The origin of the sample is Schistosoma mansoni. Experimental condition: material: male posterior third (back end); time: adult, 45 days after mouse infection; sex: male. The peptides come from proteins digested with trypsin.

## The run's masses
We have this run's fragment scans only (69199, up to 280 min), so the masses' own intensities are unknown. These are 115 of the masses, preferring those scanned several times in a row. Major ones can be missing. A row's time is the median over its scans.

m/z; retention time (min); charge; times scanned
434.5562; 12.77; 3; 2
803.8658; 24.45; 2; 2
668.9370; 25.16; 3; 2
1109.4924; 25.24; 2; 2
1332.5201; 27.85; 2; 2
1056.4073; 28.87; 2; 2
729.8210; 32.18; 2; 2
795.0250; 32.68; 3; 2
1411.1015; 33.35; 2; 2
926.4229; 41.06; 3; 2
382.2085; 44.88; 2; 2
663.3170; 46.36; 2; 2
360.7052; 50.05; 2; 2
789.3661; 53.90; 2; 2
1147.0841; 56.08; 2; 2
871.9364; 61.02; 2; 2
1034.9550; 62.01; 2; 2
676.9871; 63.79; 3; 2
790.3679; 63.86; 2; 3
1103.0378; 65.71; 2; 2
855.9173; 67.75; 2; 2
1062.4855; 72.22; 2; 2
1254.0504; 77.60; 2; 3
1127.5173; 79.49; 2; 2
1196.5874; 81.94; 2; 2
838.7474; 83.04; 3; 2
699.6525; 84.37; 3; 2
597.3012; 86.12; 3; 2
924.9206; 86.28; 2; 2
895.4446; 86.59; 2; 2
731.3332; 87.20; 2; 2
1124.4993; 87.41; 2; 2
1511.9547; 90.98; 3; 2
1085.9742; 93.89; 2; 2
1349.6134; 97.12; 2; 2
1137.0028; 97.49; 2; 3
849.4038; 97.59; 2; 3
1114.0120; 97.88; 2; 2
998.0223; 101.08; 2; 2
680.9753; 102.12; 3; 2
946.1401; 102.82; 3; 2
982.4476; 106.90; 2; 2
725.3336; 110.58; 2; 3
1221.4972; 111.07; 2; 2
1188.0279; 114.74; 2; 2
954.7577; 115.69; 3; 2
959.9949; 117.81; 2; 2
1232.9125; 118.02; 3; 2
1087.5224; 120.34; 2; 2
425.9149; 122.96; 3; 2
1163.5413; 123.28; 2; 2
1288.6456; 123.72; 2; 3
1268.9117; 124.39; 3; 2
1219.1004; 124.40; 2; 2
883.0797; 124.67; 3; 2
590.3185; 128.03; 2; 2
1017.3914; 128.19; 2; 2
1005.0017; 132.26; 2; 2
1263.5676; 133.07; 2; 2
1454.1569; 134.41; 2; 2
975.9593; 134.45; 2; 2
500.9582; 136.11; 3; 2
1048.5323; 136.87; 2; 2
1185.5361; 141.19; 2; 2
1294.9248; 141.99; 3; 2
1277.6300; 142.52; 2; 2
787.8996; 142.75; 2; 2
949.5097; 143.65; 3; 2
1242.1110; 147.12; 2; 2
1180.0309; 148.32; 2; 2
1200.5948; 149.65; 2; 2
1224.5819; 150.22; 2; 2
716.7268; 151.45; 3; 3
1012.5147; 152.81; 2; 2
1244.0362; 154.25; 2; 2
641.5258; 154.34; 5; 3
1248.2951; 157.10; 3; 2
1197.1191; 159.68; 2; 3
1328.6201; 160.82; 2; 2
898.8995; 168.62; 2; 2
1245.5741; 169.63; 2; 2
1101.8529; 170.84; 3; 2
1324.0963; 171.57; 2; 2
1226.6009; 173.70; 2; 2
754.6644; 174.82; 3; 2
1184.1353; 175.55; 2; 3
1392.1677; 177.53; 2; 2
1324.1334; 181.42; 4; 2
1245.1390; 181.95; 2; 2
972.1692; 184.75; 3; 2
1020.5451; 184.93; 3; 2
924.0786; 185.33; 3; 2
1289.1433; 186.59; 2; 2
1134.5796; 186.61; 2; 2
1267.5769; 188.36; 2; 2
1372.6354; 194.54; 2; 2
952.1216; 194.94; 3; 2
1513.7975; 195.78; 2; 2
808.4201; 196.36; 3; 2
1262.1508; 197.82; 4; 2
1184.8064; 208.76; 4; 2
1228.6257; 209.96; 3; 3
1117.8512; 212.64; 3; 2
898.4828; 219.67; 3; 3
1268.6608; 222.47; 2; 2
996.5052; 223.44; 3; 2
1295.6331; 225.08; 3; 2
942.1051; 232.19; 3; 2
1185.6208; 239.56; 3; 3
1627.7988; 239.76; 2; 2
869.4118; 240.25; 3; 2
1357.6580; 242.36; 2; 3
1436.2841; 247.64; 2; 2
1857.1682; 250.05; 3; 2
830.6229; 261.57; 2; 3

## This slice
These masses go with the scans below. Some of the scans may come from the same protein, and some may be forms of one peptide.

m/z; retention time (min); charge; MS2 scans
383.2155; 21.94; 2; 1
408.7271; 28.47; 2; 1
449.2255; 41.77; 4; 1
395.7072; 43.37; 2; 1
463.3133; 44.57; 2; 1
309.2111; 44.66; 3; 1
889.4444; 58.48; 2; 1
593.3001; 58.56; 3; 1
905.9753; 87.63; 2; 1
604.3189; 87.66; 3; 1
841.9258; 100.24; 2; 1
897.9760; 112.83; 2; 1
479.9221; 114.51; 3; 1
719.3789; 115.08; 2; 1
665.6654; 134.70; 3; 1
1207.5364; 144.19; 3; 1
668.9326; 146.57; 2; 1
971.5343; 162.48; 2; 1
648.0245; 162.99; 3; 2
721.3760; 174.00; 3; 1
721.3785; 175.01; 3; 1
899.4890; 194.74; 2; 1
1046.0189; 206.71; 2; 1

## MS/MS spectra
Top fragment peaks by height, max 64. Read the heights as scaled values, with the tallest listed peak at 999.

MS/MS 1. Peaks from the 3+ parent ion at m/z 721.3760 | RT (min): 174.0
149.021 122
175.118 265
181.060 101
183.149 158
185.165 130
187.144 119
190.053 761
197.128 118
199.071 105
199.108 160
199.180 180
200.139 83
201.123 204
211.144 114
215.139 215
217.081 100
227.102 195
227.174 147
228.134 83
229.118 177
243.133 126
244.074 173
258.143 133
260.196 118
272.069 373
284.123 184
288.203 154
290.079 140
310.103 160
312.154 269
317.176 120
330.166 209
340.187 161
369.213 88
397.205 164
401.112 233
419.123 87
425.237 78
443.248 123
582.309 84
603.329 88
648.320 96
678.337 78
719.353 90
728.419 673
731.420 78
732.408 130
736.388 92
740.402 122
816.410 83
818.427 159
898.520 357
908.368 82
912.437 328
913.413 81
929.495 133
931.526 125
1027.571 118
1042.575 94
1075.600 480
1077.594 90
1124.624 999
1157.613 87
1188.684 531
What each peak is: {"260.196": "y2", "603.329": "y5", "731.420": "y6", "1075.600": "y10", "1188.684": "y11", "290.079": "b2", "419.123": "b3", "272.069": "b2-18", "401.112": "b3-18"}
Top hit: EC(+57.02)EIIDTILGSSLKDEVLK (prob. 90%)

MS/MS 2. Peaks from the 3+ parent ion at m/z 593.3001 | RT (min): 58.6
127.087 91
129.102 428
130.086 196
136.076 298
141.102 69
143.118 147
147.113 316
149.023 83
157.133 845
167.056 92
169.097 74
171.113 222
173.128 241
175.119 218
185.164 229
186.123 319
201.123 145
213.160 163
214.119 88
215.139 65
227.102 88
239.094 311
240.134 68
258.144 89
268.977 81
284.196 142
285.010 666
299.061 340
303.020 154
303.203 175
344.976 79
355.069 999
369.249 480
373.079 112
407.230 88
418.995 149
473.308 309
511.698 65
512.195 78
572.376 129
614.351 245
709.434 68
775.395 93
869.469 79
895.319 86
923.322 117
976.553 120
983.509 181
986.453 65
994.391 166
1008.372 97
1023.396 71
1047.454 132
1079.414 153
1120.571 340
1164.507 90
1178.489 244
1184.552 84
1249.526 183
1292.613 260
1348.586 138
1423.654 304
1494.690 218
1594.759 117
What each peak is: {"147.113": "y1", "303.203": "y3", "473.308": "y5", "572.376": "y6", "709.434": "y7", "869.469": "y8", "983.509": "y9", "1120.571": "y10", "1292.613": "y12", "1423.654": "y13", "1494.690": "y14", "284.196": "b3", "129.102": "y1-18", "130.086": "y1-17", "157.133": "a2"}
Top hit: AIVAMGDHNC(+57.02)HVGLGVK (prob. 98%)

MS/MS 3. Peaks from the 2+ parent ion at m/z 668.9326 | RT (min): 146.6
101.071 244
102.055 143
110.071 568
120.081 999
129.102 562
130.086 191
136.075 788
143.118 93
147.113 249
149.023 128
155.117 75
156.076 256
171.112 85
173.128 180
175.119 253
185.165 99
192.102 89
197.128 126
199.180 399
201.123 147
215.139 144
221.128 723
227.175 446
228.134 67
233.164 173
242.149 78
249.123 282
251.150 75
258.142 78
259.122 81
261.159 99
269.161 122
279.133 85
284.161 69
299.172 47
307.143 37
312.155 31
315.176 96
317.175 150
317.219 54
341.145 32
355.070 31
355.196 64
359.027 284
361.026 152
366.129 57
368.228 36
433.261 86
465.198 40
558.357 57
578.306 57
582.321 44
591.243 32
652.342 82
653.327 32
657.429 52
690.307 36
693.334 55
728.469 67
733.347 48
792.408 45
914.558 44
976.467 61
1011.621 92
What each peak is: {"147.113": "y1", "317.219": "y3", "558.357": "y6", "657.429": "y7", "728.469": "y8", "914.558": "y10", "1011.621": "y11", "227.175": "b2", "129.102": "y1-18", "130.086": "y1-17", "199.180": "a2"}
Top hit: ILVPSVAVGAIIGK (prob. 99%)

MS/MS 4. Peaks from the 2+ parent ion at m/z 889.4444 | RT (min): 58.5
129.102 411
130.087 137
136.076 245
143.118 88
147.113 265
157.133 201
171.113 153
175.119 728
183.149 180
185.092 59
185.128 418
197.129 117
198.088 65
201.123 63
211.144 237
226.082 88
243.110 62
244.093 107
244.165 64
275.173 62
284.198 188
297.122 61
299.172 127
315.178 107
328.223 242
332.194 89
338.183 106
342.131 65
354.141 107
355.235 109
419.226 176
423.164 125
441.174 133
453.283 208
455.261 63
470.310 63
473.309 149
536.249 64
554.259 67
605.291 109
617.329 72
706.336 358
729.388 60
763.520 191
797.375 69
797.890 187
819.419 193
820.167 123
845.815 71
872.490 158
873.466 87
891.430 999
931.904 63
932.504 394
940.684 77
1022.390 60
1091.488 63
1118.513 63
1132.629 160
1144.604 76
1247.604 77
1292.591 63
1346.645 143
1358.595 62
Same neutral mass as scan 2, in a different charge state and at about the same time. Recurring here: scan 2's b3, y1, y5 and y12.
What each peak is: {"147.113": "y1", "473.309": "y5", "1292.591": "y12", "797.375": "y15^2", "185.128": "b2", "284.198": "b3", "355.235": "b4", "129.102": "y1-18", "130.087": "y1-17", "891.430": "b9-18", "157.133": "a2"}
Top hit: AIVAMGDHNC(+57.02)HVGLGVK (prob. 90%)

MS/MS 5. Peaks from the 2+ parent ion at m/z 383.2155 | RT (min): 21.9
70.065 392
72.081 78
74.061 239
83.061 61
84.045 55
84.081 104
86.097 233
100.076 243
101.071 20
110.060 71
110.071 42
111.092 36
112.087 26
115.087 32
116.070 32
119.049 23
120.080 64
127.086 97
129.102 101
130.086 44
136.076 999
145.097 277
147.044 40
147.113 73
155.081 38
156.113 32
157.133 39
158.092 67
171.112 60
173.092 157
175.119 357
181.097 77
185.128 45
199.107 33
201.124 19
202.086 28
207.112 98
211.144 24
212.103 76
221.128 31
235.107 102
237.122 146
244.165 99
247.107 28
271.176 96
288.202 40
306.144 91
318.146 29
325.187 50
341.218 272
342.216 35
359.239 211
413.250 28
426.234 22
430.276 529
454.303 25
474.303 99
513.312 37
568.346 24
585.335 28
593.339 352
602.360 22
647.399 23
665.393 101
What each peak is: {"175.119": "y1", "288.202": "y2", "359.239": "y3", "430.276": "y4", "593.339": "y5", "173.092": "b2", "158.092": "y1-17", "271.176": "y2-17", "342.216": "y3-17", "413.250": "y4-17", "155.081": "b2-18", "318.146": "b3-18", "145.097": "a2", "157.133": "internal AI-28", "185.128": "internal AI", "207.112": "internal YA-28", "235.107": "internal YA", "306.144": "internal YAA", "74.061": "imm. T", "86.097": "imm. L/I", "112.087": "imm. R-17", "136.076": "imm. Y"}
Top hit: ATYAAIR (prob. 99%)
Likely interfering peptide: TPNLPPK, 2+, precursor 383.73. Ions: y1 147.113, b2 199.107, y2 244.165, y3 341.218, b4 426.234, y4 454.303, y5 568.346, y6 665.393

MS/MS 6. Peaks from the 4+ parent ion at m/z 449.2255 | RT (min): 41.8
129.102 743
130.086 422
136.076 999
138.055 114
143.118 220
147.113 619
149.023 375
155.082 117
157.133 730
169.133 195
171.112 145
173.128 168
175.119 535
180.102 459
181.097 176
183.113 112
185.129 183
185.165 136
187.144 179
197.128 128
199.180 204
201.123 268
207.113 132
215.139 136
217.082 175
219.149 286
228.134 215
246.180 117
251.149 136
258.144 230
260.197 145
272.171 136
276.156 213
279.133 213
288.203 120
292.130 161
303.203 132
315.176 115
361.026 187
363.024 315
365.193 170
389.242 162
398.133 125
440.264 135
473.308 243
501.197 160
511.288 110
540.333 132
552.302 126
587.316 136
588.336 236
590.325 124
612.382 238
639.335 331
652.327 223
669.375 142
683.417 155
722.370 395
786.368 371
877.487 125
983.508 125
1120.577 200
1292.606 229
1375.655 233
Compared with scan 2, the neutral mass is about 15.99 Da heavier. Shared peaks include that scan's y1, y3, y5, y9, y10 and y12.
What each peak is: {"147.113": "y1", "246.180": "y2", "303.203": "y3", "473.308": "y5", "983.508": "y9", "1120.577": "y10", "1292.606": "y12", "185.129": "b2", "129.102": "y1-18", "130.086": "y1-17", "1375.655": "y13-64", "157.133": "a2"}
Top hit: AIVAM(+15.99)GDHNC(+57.02)HVGLGVK (prob. 99%)

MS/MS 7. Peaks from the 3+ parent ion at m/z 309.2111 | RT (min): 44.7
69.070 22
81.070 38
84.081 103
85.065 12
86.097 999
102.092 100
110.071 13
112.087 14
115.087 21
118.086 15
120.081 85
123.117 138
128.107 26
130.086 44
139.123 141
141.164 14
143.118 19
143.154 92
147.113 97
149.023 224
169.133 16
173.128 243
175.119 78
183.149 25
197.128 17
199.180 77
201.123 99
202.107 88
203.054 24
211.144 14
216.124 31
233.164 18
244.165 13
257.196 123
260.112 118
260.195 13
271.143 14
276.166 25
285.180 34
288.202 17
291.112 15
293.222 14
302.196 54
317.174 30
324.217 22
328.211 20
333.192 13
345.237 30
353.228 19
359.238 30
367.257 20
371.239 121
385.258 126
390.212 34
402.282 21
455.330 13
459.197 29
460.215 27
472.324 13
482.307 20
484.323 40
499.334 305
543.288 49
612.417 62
What each peak is: {"147.113": "y1", "402.282": "y3", "499.334": "y4", "612.417": "y5", "201.123": "b2", "130.086": "y1-17", "385.258": "y3-17", "482.307": "y4-17", "173.128": "a2", "169.133": "internal PV-28", "183.149": "internal IP-28", "197.128": "internal PV", "211.144": "internal IP", "353.228": "internal PVR", "84.081": "imm. K-17", "86.097": "imm. L/I", "112.087": "imm. R-17"}
Top hit: LSIIPVRK (prob. 98%)

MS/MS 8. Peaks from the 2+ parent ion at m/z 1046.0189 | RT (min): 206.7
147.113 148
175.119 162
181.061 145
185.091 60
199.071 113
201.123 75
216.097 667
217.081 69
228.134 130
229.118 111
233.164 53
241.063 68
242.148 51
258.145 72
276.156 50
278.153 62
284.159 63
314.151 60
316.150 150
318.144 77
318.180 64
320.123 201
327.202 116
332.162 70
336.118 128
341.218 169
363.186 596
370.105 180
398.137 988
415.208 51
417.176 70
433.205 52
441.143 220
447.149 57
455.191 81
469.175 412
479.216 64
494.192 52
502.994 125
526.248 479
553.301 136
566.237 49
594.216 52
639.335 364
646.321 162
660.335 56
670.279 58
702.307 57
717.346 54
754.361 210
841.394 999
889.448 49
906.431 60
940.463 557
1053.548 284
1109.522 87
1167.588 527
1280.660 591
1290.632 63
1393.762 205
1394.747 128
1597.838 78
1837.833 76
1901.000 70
What each peak is: {"147.113": "y1", "276.156": "y2", "363.186": "y3", "526.248": "y4", "639.335": "y5", "754.361": "y6", "841.394": "y7", "940.463": "y8", "1053.548": "y9", "1167.588": "y10", "1280.660": "y11", "1393.762": "y12", "1597.838": "y14", "216.097": "b2", "494.192": "b4", "258.145": "y2-18", "199.071": "b2-17", "906.431": "b8-18", "201.123": "internal DL-28", "217.081": "internal SE", "228.134": "internal LN", "229.118": "internal DL", "316.150": "internal SDL", "318.180": "internal GFL", "320.123": "internal DGF", "327.202": "internal NLV", "336.118": "internal YDG", "341.218": "internal LLN", "433.205": "internal DGFL", "479.216": "internal SDLY"}
Top hit: SQYDGFLLNLVSDLYSEK (prob. 99%)

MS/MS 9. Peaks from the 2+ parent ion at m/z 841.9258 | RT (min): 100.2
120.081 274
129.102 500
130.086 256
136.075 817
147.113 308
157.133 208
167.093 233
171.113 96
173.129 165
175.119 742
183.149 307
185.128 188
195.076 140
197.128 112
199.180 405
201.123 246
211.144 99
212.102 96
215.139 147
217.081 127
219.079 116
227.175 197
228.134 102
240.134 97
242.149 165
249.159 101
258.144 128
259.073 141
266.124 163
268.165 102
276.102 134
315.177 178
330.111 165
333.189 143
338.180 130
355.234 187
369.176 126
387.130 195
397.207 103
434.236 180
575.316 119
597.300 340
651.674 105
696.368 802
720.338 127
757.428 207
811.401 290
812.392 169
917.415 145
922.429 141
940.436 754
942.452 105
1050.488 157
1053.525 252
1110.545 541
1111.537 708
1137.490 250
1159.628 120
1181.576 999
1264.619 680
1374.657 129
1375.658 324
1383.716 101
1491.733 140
What each peak is: {"175.119": "y1", "333.189": "y3", "434.236": "y4", "597.300": "y5", "696.368": "y6", "811.401": "y7", "940.436": "y8", "1053.525": "y9", "1110.545": "y10", "1181.576": "y11", "227.175": "b2", "355.234": "b3", "315.177": "y3-18", "922.429": "y8-18", "1264.619": "y12-64", "199.180": "a2", "171.113": "internal GI", "219.079": "internal M(+15.99)A", "242.149": "internal LQ", "276.102": "internal QM(+15.99)", "136.075": "imm. Y"}
Top hit: LLQM(+15.99)AGIEDVYTSAR (prob. 99%)

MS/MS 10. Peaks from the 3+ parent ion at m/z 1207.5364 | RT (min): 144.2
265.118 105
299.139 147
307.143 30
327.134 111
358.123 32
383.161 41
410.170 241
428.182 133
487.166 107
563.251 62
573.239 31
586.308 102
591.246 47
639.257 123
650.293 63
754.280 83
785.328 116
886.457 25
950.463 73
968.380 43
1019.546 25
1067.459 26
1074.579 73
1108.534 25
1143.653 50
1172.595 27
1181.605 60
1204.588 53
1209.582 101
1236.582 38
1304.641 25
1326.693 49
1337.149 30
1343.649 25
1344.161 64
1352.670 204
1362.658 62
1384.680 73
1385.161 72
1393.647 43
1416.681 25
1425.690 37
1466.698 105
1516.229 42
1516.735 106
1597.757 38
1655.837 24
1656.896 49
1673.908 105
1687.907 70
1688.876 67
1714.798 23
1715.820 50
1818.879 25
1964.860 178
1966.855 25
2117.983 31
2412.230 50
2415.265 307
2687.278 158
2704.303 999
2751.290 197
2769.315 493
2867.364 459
What each peak is: -
Top hit: unassigned

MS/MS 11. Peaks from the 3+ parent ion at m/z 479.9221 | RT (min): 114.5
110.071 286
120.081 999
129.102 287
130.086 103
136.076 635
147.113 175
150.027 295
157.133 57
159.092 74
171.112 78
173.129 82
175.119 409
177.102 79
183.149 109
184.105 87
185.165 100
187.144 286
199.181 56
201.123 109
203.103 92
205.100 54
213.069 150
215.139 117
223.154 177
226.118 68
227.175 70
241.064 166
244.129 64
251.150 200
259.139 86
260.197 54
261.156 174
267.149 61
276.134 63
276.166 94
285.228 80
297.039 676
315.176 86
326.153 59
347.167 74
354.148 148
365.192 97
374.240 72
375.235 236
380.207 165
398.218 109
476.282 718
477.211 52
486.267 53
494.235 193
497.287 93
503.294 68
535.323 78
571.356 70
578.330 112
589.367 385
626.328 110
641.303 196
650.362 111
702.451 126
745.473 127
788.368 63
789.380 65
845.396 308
What each peak is: {"147.113": "y1", "261.156": "y2", "374.240": "y3", "578.330": "y5", "251.150": "b2", "398.218": "b3", "497.287": "b4", "626.328": "b5", "129.102": "y1-18", "130.086": "y1-17", "244.129": "y2-17", "503.294": "y4-18", "380.207": "b3-18", "223.154": "a2", "276.134": "internal AGF", "110.071": "imm. H", "120.081": "imm. F", "136.076": "imm. Y"}
Top hit: HIFVEYAGFLNK (prob. 99%)
Likely interfering peptide: IGFFFGDR, 2+, precursor 479.74. Ions: b2 171.112, y1 175.119, y3 347.167, y4 494.235, y5 641.303, y6 788.368, y7 845.396

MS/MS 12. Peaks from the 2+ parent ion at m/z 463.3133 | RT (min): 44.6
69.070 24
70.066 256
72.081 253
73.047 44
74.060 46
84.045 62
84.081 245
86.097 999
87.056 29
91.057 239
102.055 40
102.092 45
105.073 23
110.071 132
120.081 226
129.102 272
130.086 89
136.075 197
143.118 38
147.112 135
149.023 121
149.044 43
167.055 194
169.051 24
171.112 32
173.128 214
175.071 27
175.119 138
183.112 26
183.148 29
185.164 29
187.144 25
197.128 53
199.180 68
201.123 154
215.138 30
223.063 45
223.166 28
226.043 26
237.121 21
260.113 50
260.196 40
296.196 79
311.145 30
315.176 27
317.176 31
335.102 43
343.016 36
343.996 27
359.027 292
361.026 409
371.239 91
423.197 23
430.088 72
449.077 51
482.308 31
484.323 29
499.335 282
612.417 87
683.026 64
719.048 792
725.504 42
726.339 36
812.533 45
The same neutral mass as scan 7, in a different charge state and at about the same time. Shared peaks include that scan's b2, y1, y4 and y5.
What each peak is: {"147.112": "y1", "499.335": "y4", "612.417": "y5", "725.504": "y6", "812.533": "y7", "201.123": "b2", "129.102": "y1-18", "130.086": "y1-17", "482.308": "y4-17", "183.112": "b2-18", "296.196": "b3-18", "173.128": "a2", "70.066": "imm. P", "72.081": "imm. V", "84.081": "imm. K-17", "86.097": "imm. L/I"}
Top hit: LSIIPVRK (prob. 99%)

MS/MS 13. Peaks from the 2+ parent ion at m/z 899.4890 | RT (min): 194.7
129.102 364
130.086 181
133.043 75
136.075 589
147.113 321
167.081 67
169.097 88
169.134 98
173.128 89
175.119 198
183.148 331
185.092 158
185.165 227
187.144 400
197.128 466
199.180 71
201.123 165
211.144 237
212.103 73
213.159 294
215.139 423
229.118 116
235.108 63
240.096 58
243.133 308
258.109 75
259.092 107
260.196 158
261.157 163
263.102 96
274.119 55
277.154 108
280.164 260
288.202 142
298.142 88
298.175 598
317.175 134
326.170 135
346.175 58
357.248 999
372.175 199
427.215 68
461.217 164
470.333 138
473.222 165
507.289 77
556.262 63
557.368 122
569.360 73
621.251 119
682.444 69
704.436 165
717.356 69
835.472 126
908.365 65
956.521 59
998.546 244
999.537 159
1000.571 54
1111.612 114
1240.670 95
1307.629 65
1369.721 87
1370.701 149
What each peak is: {"147.113": "y1", "260.196": "y2", "357.248": "y3", "470.333": "y4", "557.368": "y5", "704.436": "y6", "835.472": "y7", "998.546": "y8", "1111.612": "y9", "1240.670": "y10", "1369.721": "y11", "215.139": "b2", "129.102": "y1-18", "130.086": "y1-17", "197.128": "b2-18", "298.175": "b3-18", "187.144": "a2", "173.128": "internal SL-28", "183.148": "internal LP-28", "201.123": "internal SL", "211.144": "internal LP", "235.108": "internal FS", "243.133": "internal LE", "259.092": "internal EE", "277.154": "internal IY", "372.175": "internal LEE", "473.222": "internal TLEE", "136.075": "imm. Y"}
Top hit: ITTLEEIYMFSLPIK (prob. 99%)

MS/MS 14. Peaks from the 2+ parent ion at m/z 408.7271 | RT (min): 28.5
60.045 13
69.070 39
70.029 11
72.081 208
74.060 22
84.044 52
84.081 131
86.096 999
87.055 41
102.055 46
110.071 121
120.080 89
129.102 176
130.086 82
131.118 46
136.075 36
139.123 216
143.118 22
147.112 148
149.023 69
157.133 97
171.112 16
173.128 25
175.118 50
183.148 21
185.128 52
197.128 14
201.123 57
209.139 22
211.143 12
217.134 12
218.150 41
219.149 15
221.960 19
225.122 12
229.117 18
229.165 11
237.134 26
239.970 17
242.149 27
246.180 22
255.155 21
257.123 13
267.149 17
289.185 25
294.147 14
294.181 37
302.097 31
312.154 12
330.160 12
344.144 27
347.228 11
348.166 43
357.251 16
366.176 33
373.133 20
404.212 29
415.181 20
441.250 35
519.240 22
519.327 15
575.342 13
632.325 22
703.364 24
What each peak is: {"147.112": "y1", "218.150": "y2", "289.185": "y3", "404.212": "y4", "519.240": "y5", "632.325": "y6", "703.364": "y7", "185.128": "b2", "129.102": "y1-18", "130.086": "y1-17", "201.123": "y2-17", "157.133": "a2", "229.117": "internal LD", "302.097": "internal DDA", "344.144": "internal LDD", "373.133": "internal DDAA", "415.181": "internal ALDD", "84.081": "imm. K-17", "86.096": "imm. L/I"}
Top hit: IALDDAAK (prob. 99%)

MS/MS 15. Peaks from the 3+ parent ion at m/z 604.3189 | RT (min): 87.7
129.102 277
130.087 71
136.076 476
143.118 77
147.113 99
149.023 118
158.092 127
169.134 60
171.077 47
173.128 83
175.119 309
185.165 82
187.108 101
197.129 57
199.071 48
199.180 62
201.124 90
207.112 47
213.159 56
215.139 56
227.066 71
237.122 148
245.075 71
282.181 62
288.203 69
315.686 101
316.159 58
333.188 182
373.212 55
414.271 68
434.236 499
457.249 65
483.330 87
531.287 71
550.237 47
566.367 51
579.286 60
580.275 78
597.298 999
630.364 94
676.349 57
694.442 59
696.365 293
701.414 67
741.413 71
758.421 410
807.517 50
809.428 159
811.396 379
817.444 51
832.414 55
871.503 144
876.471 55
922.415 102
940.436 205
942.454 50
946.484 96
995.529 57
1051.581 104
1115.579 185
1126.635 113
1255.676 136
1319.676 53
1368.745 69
Compared with scan 9, this peptide measures about 128.10 Da heavier. Recurring here: that scan's y1, y3, y4, y5, y6, y7 and y8. Moved by the same mass: that scan's b3 to 483.330 (b4 here).
What each peak is: {"175.119": "y1", "333.188": "y3", "434.236": "y4", "597.298": "y5", "696.365": "y6", "811.396": "y7", "940.436": "y8", "483.330": "b4", "630.364": "b5", "315.686": "b5^2", "758.421": "b7", "871.503": "b8", "1115.579": "b10", "158.092": "y1-17", "316.159": "y3-17", "579.286": "y5-18", "580.275": "y5-17", "169.134": "b3-18^2", "566.367": "b5-64", "1051.581": "b10-64", "227.066": "internal ED-18", "245.075": "internal ED", "136.076": "imm. Y"}
Top hit: KLLQM(+15.99)AGIEDVYTSAR (prob. 99%)

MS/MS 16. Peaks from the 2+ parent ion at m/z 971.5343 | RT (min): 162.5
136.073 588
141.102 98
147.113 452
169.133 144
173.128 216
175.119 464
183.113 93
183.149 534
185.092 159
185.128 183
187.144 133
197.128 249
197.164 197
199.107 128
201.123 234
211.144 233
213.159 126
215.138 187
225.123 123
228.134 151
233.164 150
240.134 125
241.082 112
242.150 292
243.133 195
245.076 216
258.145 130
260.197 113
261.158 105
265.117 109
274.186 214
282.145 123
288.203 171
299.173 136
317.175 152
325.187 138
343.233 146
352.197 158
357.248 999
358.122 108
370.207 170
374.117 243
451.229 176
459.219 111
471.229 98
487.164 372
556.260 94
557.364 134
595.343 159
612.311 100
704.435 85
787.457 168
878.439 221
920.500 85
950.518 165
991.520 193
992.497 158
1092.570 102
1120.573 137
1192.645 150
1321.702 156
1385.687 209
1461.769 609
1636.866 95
Compared with scan 13, the neutral mass is about 144.09 Da heavier. The peaks in common include scan 13's y1, y2, y3 and y6.
What each peak is: {"147.113": "y1", "260.197": "y2", "357.248": "y3", "704.435": "y6", "343.233": "b3", "557.364": "b5", "1385.687": "b11", "1321.702": "y11-64", "136.073": "imm. Y"}
Top hit: KITTLEEIYM(+15.99)FSLPIK (prob. 90%)

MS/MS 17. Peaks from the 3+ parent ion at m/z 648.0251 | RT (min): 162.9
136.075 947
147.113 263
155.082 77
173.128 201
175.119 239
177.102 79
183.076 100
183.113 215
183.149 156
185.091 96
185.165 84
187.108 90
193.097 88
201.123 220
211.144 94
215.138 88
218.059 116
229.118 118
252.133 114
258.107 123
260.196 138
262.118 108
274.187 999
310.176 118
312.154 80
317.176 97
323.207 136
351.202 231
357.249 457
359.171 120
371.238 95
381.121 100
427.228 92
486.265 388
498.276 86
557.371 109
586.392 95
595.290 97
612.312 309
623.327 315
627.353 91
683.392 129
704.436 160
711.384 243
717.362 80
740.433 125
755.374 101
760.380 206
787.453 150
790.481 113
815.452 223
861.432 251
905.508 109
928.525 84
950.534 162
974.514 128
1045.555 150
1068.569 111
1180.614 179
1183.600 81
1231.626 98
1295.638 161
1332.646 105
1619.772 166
The same neutral mass as scan 16, in a different charge state and at about the same time. The peaks in common include that scan's b5, y1, y2, y3 and y6.
What each peak is: {"147.113": "y1", "260.196": "y2", "357.249": "y3", "704.436": "y6", "557.371": "b5", "815.452": "b7", "928.525": "b8", "950.534": "y8-64", "787.453": "a7", "136.075": "imm. Y"}
Top hit: KITTLEEIYM(+15.99)FSLPIK (prob. 90%)
Likely interfering peptide: LDYDGFVNLIK, 2+, precursor 648.84. Ions: b2 229.118, y5 586.392, y7 790.481, y8 905.508, y9 1068.569, y10 1183.600

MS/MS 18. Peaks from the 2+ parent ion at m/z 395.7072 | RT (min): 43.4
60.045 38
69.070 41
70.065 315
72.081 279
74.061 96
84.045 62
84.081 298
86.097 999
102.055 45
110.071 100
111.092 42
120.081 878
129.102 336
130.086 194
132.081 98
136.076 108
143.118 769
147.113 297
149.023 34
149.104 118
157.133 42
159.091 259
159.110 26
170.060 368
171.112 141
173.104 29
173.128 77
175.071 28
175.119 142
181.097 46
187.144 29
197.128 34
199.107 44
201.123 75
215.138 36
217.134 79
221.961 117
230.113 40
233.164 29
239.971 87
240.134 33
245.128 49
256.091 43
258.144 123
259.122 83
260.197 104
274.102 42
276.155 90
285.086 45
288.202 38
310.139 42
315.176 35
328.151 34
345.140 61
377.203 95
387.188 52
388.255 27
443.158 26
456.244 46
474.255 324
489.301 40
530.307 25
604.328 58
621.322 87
What each peak is: {"147.113": "y1", "260.197": "y2", "388.255": "y4", "489.301": "y5", "604.328": "y6", "129.102": "y1-18", "130.086": "y1-17", "230.113": "internal TGA", "256.091": "internal DTG-18", "274.102": "internal DTG", "345.140": "internal DTGA", "74.061": "imm. T", "84.081": "imm. K-17", "86.097": "imm. L/I", "159.091": "imm. W"}
Top hit: WDTGALK (prob. 99%)

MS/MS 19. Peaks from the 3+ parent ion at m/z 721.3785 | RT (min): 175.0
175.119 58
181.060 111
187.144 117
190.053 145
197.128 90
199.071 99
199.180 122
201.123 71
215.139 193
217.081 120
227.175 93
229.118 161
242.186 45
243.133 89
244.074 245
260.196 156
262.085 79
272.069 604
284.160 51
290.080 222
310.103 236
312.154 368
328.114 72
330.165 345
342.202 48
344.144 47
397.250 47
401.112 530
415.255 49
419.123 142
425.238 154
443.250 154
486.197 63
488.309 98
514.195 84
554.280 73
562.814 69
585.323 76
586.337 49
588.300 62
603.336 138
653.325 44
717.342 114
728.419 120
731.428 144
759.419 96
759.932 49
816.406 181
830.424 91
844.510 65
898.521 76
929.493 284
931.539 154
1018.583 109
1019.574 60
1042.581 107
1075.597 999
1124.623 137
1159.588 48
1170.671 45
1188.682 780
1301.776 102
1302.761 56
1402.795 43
The same precursor as scan 1. Recurring here: scan 1's b2, b3, y2, y5, y6, y10 and y11.
What each peak is: {"260.196": "y2", "488.309": "y4", "603.336": "y5", "731.428": "y6", "844.510": "y7", "931.539": "y8", "1018.583": "y9", "1075.597": "y10", "1188.682": "y11", "1301.776": "y12", "1402.795": "y13", "759.419": "y14^2", "290.080": "b2", "419.123": "b3", "242.186": "y2-18", "585.323": "y5-18", "1170.671": "y11-18", "586.337": "y11-17^2", "272.069": "b2-18", "401.112": "b3-18", "514.195": "b4-18", "262.085": "a2", "187.144": "internal TI-28", "197.128": "internal TI-18", "199.071": "internal DT-18", "199.180": "internal II-28", "201.123": "internal SL", "215.139": "internal TI", "217.081": "internal DT", "227.175": "internal II", "229.118": "internal ID", "243.133": "internal EI", "312.154": "internal IDT-18", "330.165": "internal IDT", "342.202": "internal IID", "344.144": "internal DEV", "443.250": "internal IIDT"}
Top hit: EC(+57.02)EIIDTILGSSLKDEVLK (prob. 99%)

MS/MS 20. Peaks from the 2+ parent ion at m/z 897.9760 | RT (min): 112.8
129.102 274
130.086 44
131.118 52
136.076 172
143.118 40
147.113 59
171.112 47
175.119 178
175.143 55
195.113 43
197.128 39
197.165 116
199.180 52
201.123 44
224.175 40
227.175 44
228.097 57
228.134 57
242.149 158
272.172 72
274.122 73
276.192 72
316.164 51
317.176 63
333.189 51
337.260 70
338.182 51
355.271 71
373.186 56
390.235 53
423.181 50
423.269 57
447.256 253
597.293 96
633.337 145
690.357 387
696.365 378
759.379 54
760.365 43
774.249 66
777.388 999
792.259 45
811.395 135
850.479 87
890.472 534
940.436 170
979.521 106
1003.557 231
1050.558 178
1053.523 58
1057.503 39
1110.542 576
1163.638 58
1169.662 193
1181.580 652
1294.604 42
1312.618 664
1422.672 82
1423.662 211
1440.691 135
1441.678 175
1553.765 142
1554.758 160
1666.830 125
Against scan 15, the neutral mass is about 16.00 Da lighter. Shared peaks include scan 15's y1, y3, y5, y6, y7 and y8.
What each peak is: {"175.119": "y1", "333.189": "y3", "597.293": "y5", "696.365": "y6", "811.395": "y7", "940.436": "y8", "1053.523": "y9", "1110.542": "y10", "1181.580": "y11", "1312.618": "y12", "1440.691": "y13", "1553.765": "y14", "777.388": "y14^2", "355.271": "b3", "316.164": "y3-17", "1294.604": "y12-18", "1422.672": "y13-18", "1423.662": "y13-17", "224.175": "b2-18", "337.260": "b3-18", "143.118": "internal GI-28", "171.112": "internal GI", "199.180": "internal LL-28", "227.175": "internal LL", "242.149": "internal LQ", "136.076": "imm. Y", "1554.758": "y14 M+1"}
Top hit: KLLQMAGIEDVYTSAR (prob. 99%)

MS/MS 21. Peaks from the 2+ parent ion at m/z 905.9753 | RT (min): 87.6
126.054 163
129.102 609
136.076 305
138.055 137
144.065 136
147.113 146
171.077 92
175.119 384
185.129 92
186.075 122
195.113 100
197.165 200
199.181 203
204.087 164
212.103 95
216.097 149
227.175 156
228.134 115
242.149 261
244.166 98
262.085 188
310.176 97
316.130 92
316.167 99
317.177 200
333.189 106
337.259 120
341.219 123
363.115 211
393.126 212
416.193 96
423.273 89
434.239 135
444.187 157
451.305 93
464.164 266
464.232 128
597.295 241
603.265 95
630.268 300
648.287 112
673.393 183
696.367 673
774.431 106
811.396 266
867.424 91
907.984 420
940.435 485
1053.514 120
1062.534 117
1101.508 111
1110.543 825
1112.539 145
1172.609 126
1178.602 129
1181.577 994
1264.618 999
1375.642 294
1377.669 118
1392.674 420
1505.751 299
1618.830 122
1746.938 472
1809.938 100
The same neutral mass as scan 15, in a different charge state and at about the same time. Shared peaks include scan 15's y1, y3, y4, y5, y6, y7 and y8.
What each peak is: {"175.119": "y1", "333.189": "y3", "434.239": "y4", "597.295": "y5", "696.367": "y6", "811.396": "y7", "940.435": "y8", "1053.514": "y9", "1110.543": "y10", "1181.577": "y11", "316.167": "y3-17", "1264.618": "y12-64", "1392.674": "y13-64", "1505.751": "y14-64", "337.259": "b3-18", "1618.830": "b15-18", "242.149": "internal AGI", "136.076": "imm. Y"}
Top hit: KLLQM(+15.99)AGIEDVYTSAR (prob. 99%)

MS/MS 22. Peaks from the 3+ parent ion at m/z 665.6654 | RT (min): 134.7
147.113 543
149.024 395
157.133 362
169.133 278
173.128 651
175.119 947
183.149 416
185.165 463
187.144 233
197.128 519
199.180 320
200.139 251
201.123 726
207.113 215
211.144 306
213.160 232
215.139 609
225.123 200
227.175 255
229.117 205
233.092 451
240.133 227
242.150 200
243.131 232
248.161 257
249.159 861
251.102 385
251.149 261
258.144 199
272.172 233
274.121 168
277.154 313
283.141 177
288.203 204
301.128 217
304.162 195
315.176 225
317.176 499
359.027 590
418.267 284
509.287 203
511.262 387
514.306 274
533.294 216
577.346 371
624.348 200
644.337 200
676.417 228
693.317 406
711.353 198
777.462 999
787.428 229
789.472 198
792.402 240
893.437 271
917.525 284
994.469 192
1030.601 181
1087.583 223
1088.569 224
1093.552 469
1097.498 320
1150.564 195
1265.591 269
What each peak is: {"147.113": "y1", "248.161": "y2", "418.267": "y4", "533.294": "y5", "693.317": "y6", "792.402": "y7", "893.437": "y8", "1093.552": "y10", "201.123": "y4-17^2", "258.144": "y5-18^2", "251.102": "a2"}
Top hit: YDPIYHLSLTVC(+57.02)DGITK (prob. 99%)

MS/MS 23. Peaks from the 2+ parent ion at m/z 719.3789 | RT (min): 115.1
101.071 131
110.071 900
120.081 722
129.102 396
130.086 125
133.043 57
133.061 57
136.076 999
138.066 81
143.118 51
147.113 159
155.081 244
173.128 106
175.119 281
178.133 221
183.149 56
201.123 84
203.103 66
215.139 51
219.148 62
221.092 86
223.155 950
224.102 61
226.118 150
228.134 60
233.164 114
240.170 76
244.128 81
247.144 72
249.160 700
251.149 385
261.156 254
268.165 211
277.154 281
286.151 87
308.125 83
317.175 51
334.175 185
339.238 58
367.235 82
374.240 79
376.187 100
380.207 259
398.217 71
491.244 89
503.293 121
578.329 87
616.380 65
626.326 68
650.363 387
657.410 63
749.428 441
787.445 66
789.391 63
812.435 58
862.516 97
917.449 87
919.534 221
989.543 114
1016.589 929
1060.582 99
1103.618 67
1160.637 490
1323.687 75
The same neutral mass as scan 11, at another charge. The peaks in common include scan 11's b2, b3, b5, y1, y2, y3 and y5.
What each peak is: {"147.113": "y1", "261.156": "y2", "374.240": "y3", "578.329": "y5", "812.435": "y7", "251.149": "b2", "398.217": "b3", "626.326": "b5", "789.391": "b6", "917.449": "b8", "129.102": "y1-18", "130.086": "y1-17", "244.128": "y2-17", "380.207": "b3-18", "223.155": "a2", "219.148": "internal FV-28", "228.134": "internal LN", "247.144": "internal FV", "376.187": "internal FVE", "110.071": "imm. H", "120.081": "imm. F", "136.076": "imm. Y"}
Top hit: HIFVEYAGFLNK (prob. 99%)
Likely interfering peptide: IYGSPGIVFTVQR, 2+, precursor 718.90. Ions: y1 175.119, b2 277.154, b3 334.175, y4 503.293, y5 650.363, y6 749.428, y7 862.516, y8 919.534, y9 1016.589, y10 1103.618, y11 1160.637

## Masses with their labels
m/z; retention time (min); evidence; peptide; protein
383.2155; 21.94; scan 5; ATYAAIR; Small ribosomal subunit protein uS5 (G4VH46)
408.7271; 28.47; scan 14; IALDDAAK; Signal peptidase complex subunit 2 (A0A3Q0KDE8)
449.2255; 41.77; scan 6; AIVAM(+15.99)GDHNC(+57.02)HVGLGVK; Small ribosomal subunit protein uS5 (G4VH46)
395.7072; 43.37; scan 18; WDTGALK; Signal peptidase complex subunit 2 (A0A3Q0KDE8)
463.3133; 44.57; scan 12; LSIIPVRK; Small ribosomal subunit protein uS5 (G4VH46)
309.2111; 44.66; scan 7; LSIIPVRK; Small ribosomal subunit protein uS5 (G4VH46)
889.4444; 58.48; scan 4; AIVAMGDHNC(+57.02)HVGLGVK; Small ribosomal subunit protein uS5 (G4VH46)
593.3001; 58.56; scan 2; AIVAMGDHNC(+57.02)HVGLGVK; Small ribosomal subunit protein uS5 (G4VH46)
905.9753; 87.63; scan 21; KLLQM(+15.99)AGIEDVYTSAR; Small ribosomal subunit protein uS5 (G4VH46)
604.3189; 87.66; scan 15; KLLQM(+15.99)AGIEDVYTSAR; Small ribosomal subunit protein uS5 (G4VH46)
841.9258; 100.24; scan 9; LLQM(+15.99)AGIEDVYTSAR; Small ribosomal subunit protein uS5 (G4VH46)
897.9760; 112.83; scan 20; KLLQMAGIEDVYTSAR; Small ribosomal subunit protein uS5 (G4VH46)
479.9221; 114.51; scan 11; HIFVEYAGFLNK; Small ribosomal subunit protein uS5 (G4VH46)
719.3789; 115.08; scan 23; HIFVEYAGFLNK; Small ribosomal subunit protein uS5 (G4VH46)
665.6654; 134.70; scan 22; YDPIYHLSLTVC(+57.02)DGITK; Signal peptidase complex subunit 2 (A0A3Q0KDE8)
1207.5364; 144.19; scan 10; not assigned; -
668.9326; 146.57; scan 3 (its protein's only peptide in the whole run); ILVPSVAVGAIIGK; Rna-binding protein related (A0A3Q0KS80) (rests on one peptide)
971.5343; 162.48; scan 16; KITTLEEIYM(+15.99)FSLPIK; Small ribosomal subunit protein uS5 (G4VH46)
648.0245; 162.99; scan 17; KITTLEEIYM(+15.99)FSLPIK; Small ribosomal subunit protein uS5 (G4VH46)
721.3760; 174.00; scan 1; EC(+57.02)EIIDTILGSSLKDEVLK; Small ribosomal subunit protein uS5 (G4VH46)
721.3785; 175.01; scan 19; EC(+57.02)EIIDTILGSSLKDEVLK; Small ribosomal subunit protein uS5 (G4VH46)
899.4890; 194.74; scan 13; ITTLEEIYMFSLPIK; Small ribosomal subunit protein uS5 (G4VH46)
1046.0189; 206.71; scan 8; SQYDGFLLNLVSDLYSEK; Signal peptidase complex subunit 2 (A0A3Q0KDE8)

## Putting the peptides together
- Scans 1, 2, 4, 5, 6, 7, 9, 11, 12, 13, 15, 16, 17, 19, 20, 21 and 23: 9 peptides of Small ribosomal subunit protein uS5 (G4VH46). These scans cover residues 55-89, 107-123, 141-148, 193-208, 220-226 and 245-256 of its 261 residues.
- Scans 8, 14, 18 and 22: 4 peptides of Signal peptidase complex subunit 2 (A0A3Q0KDE8). These scans cover residues 14-28, 129-145 and 169-186 of its 189 residues.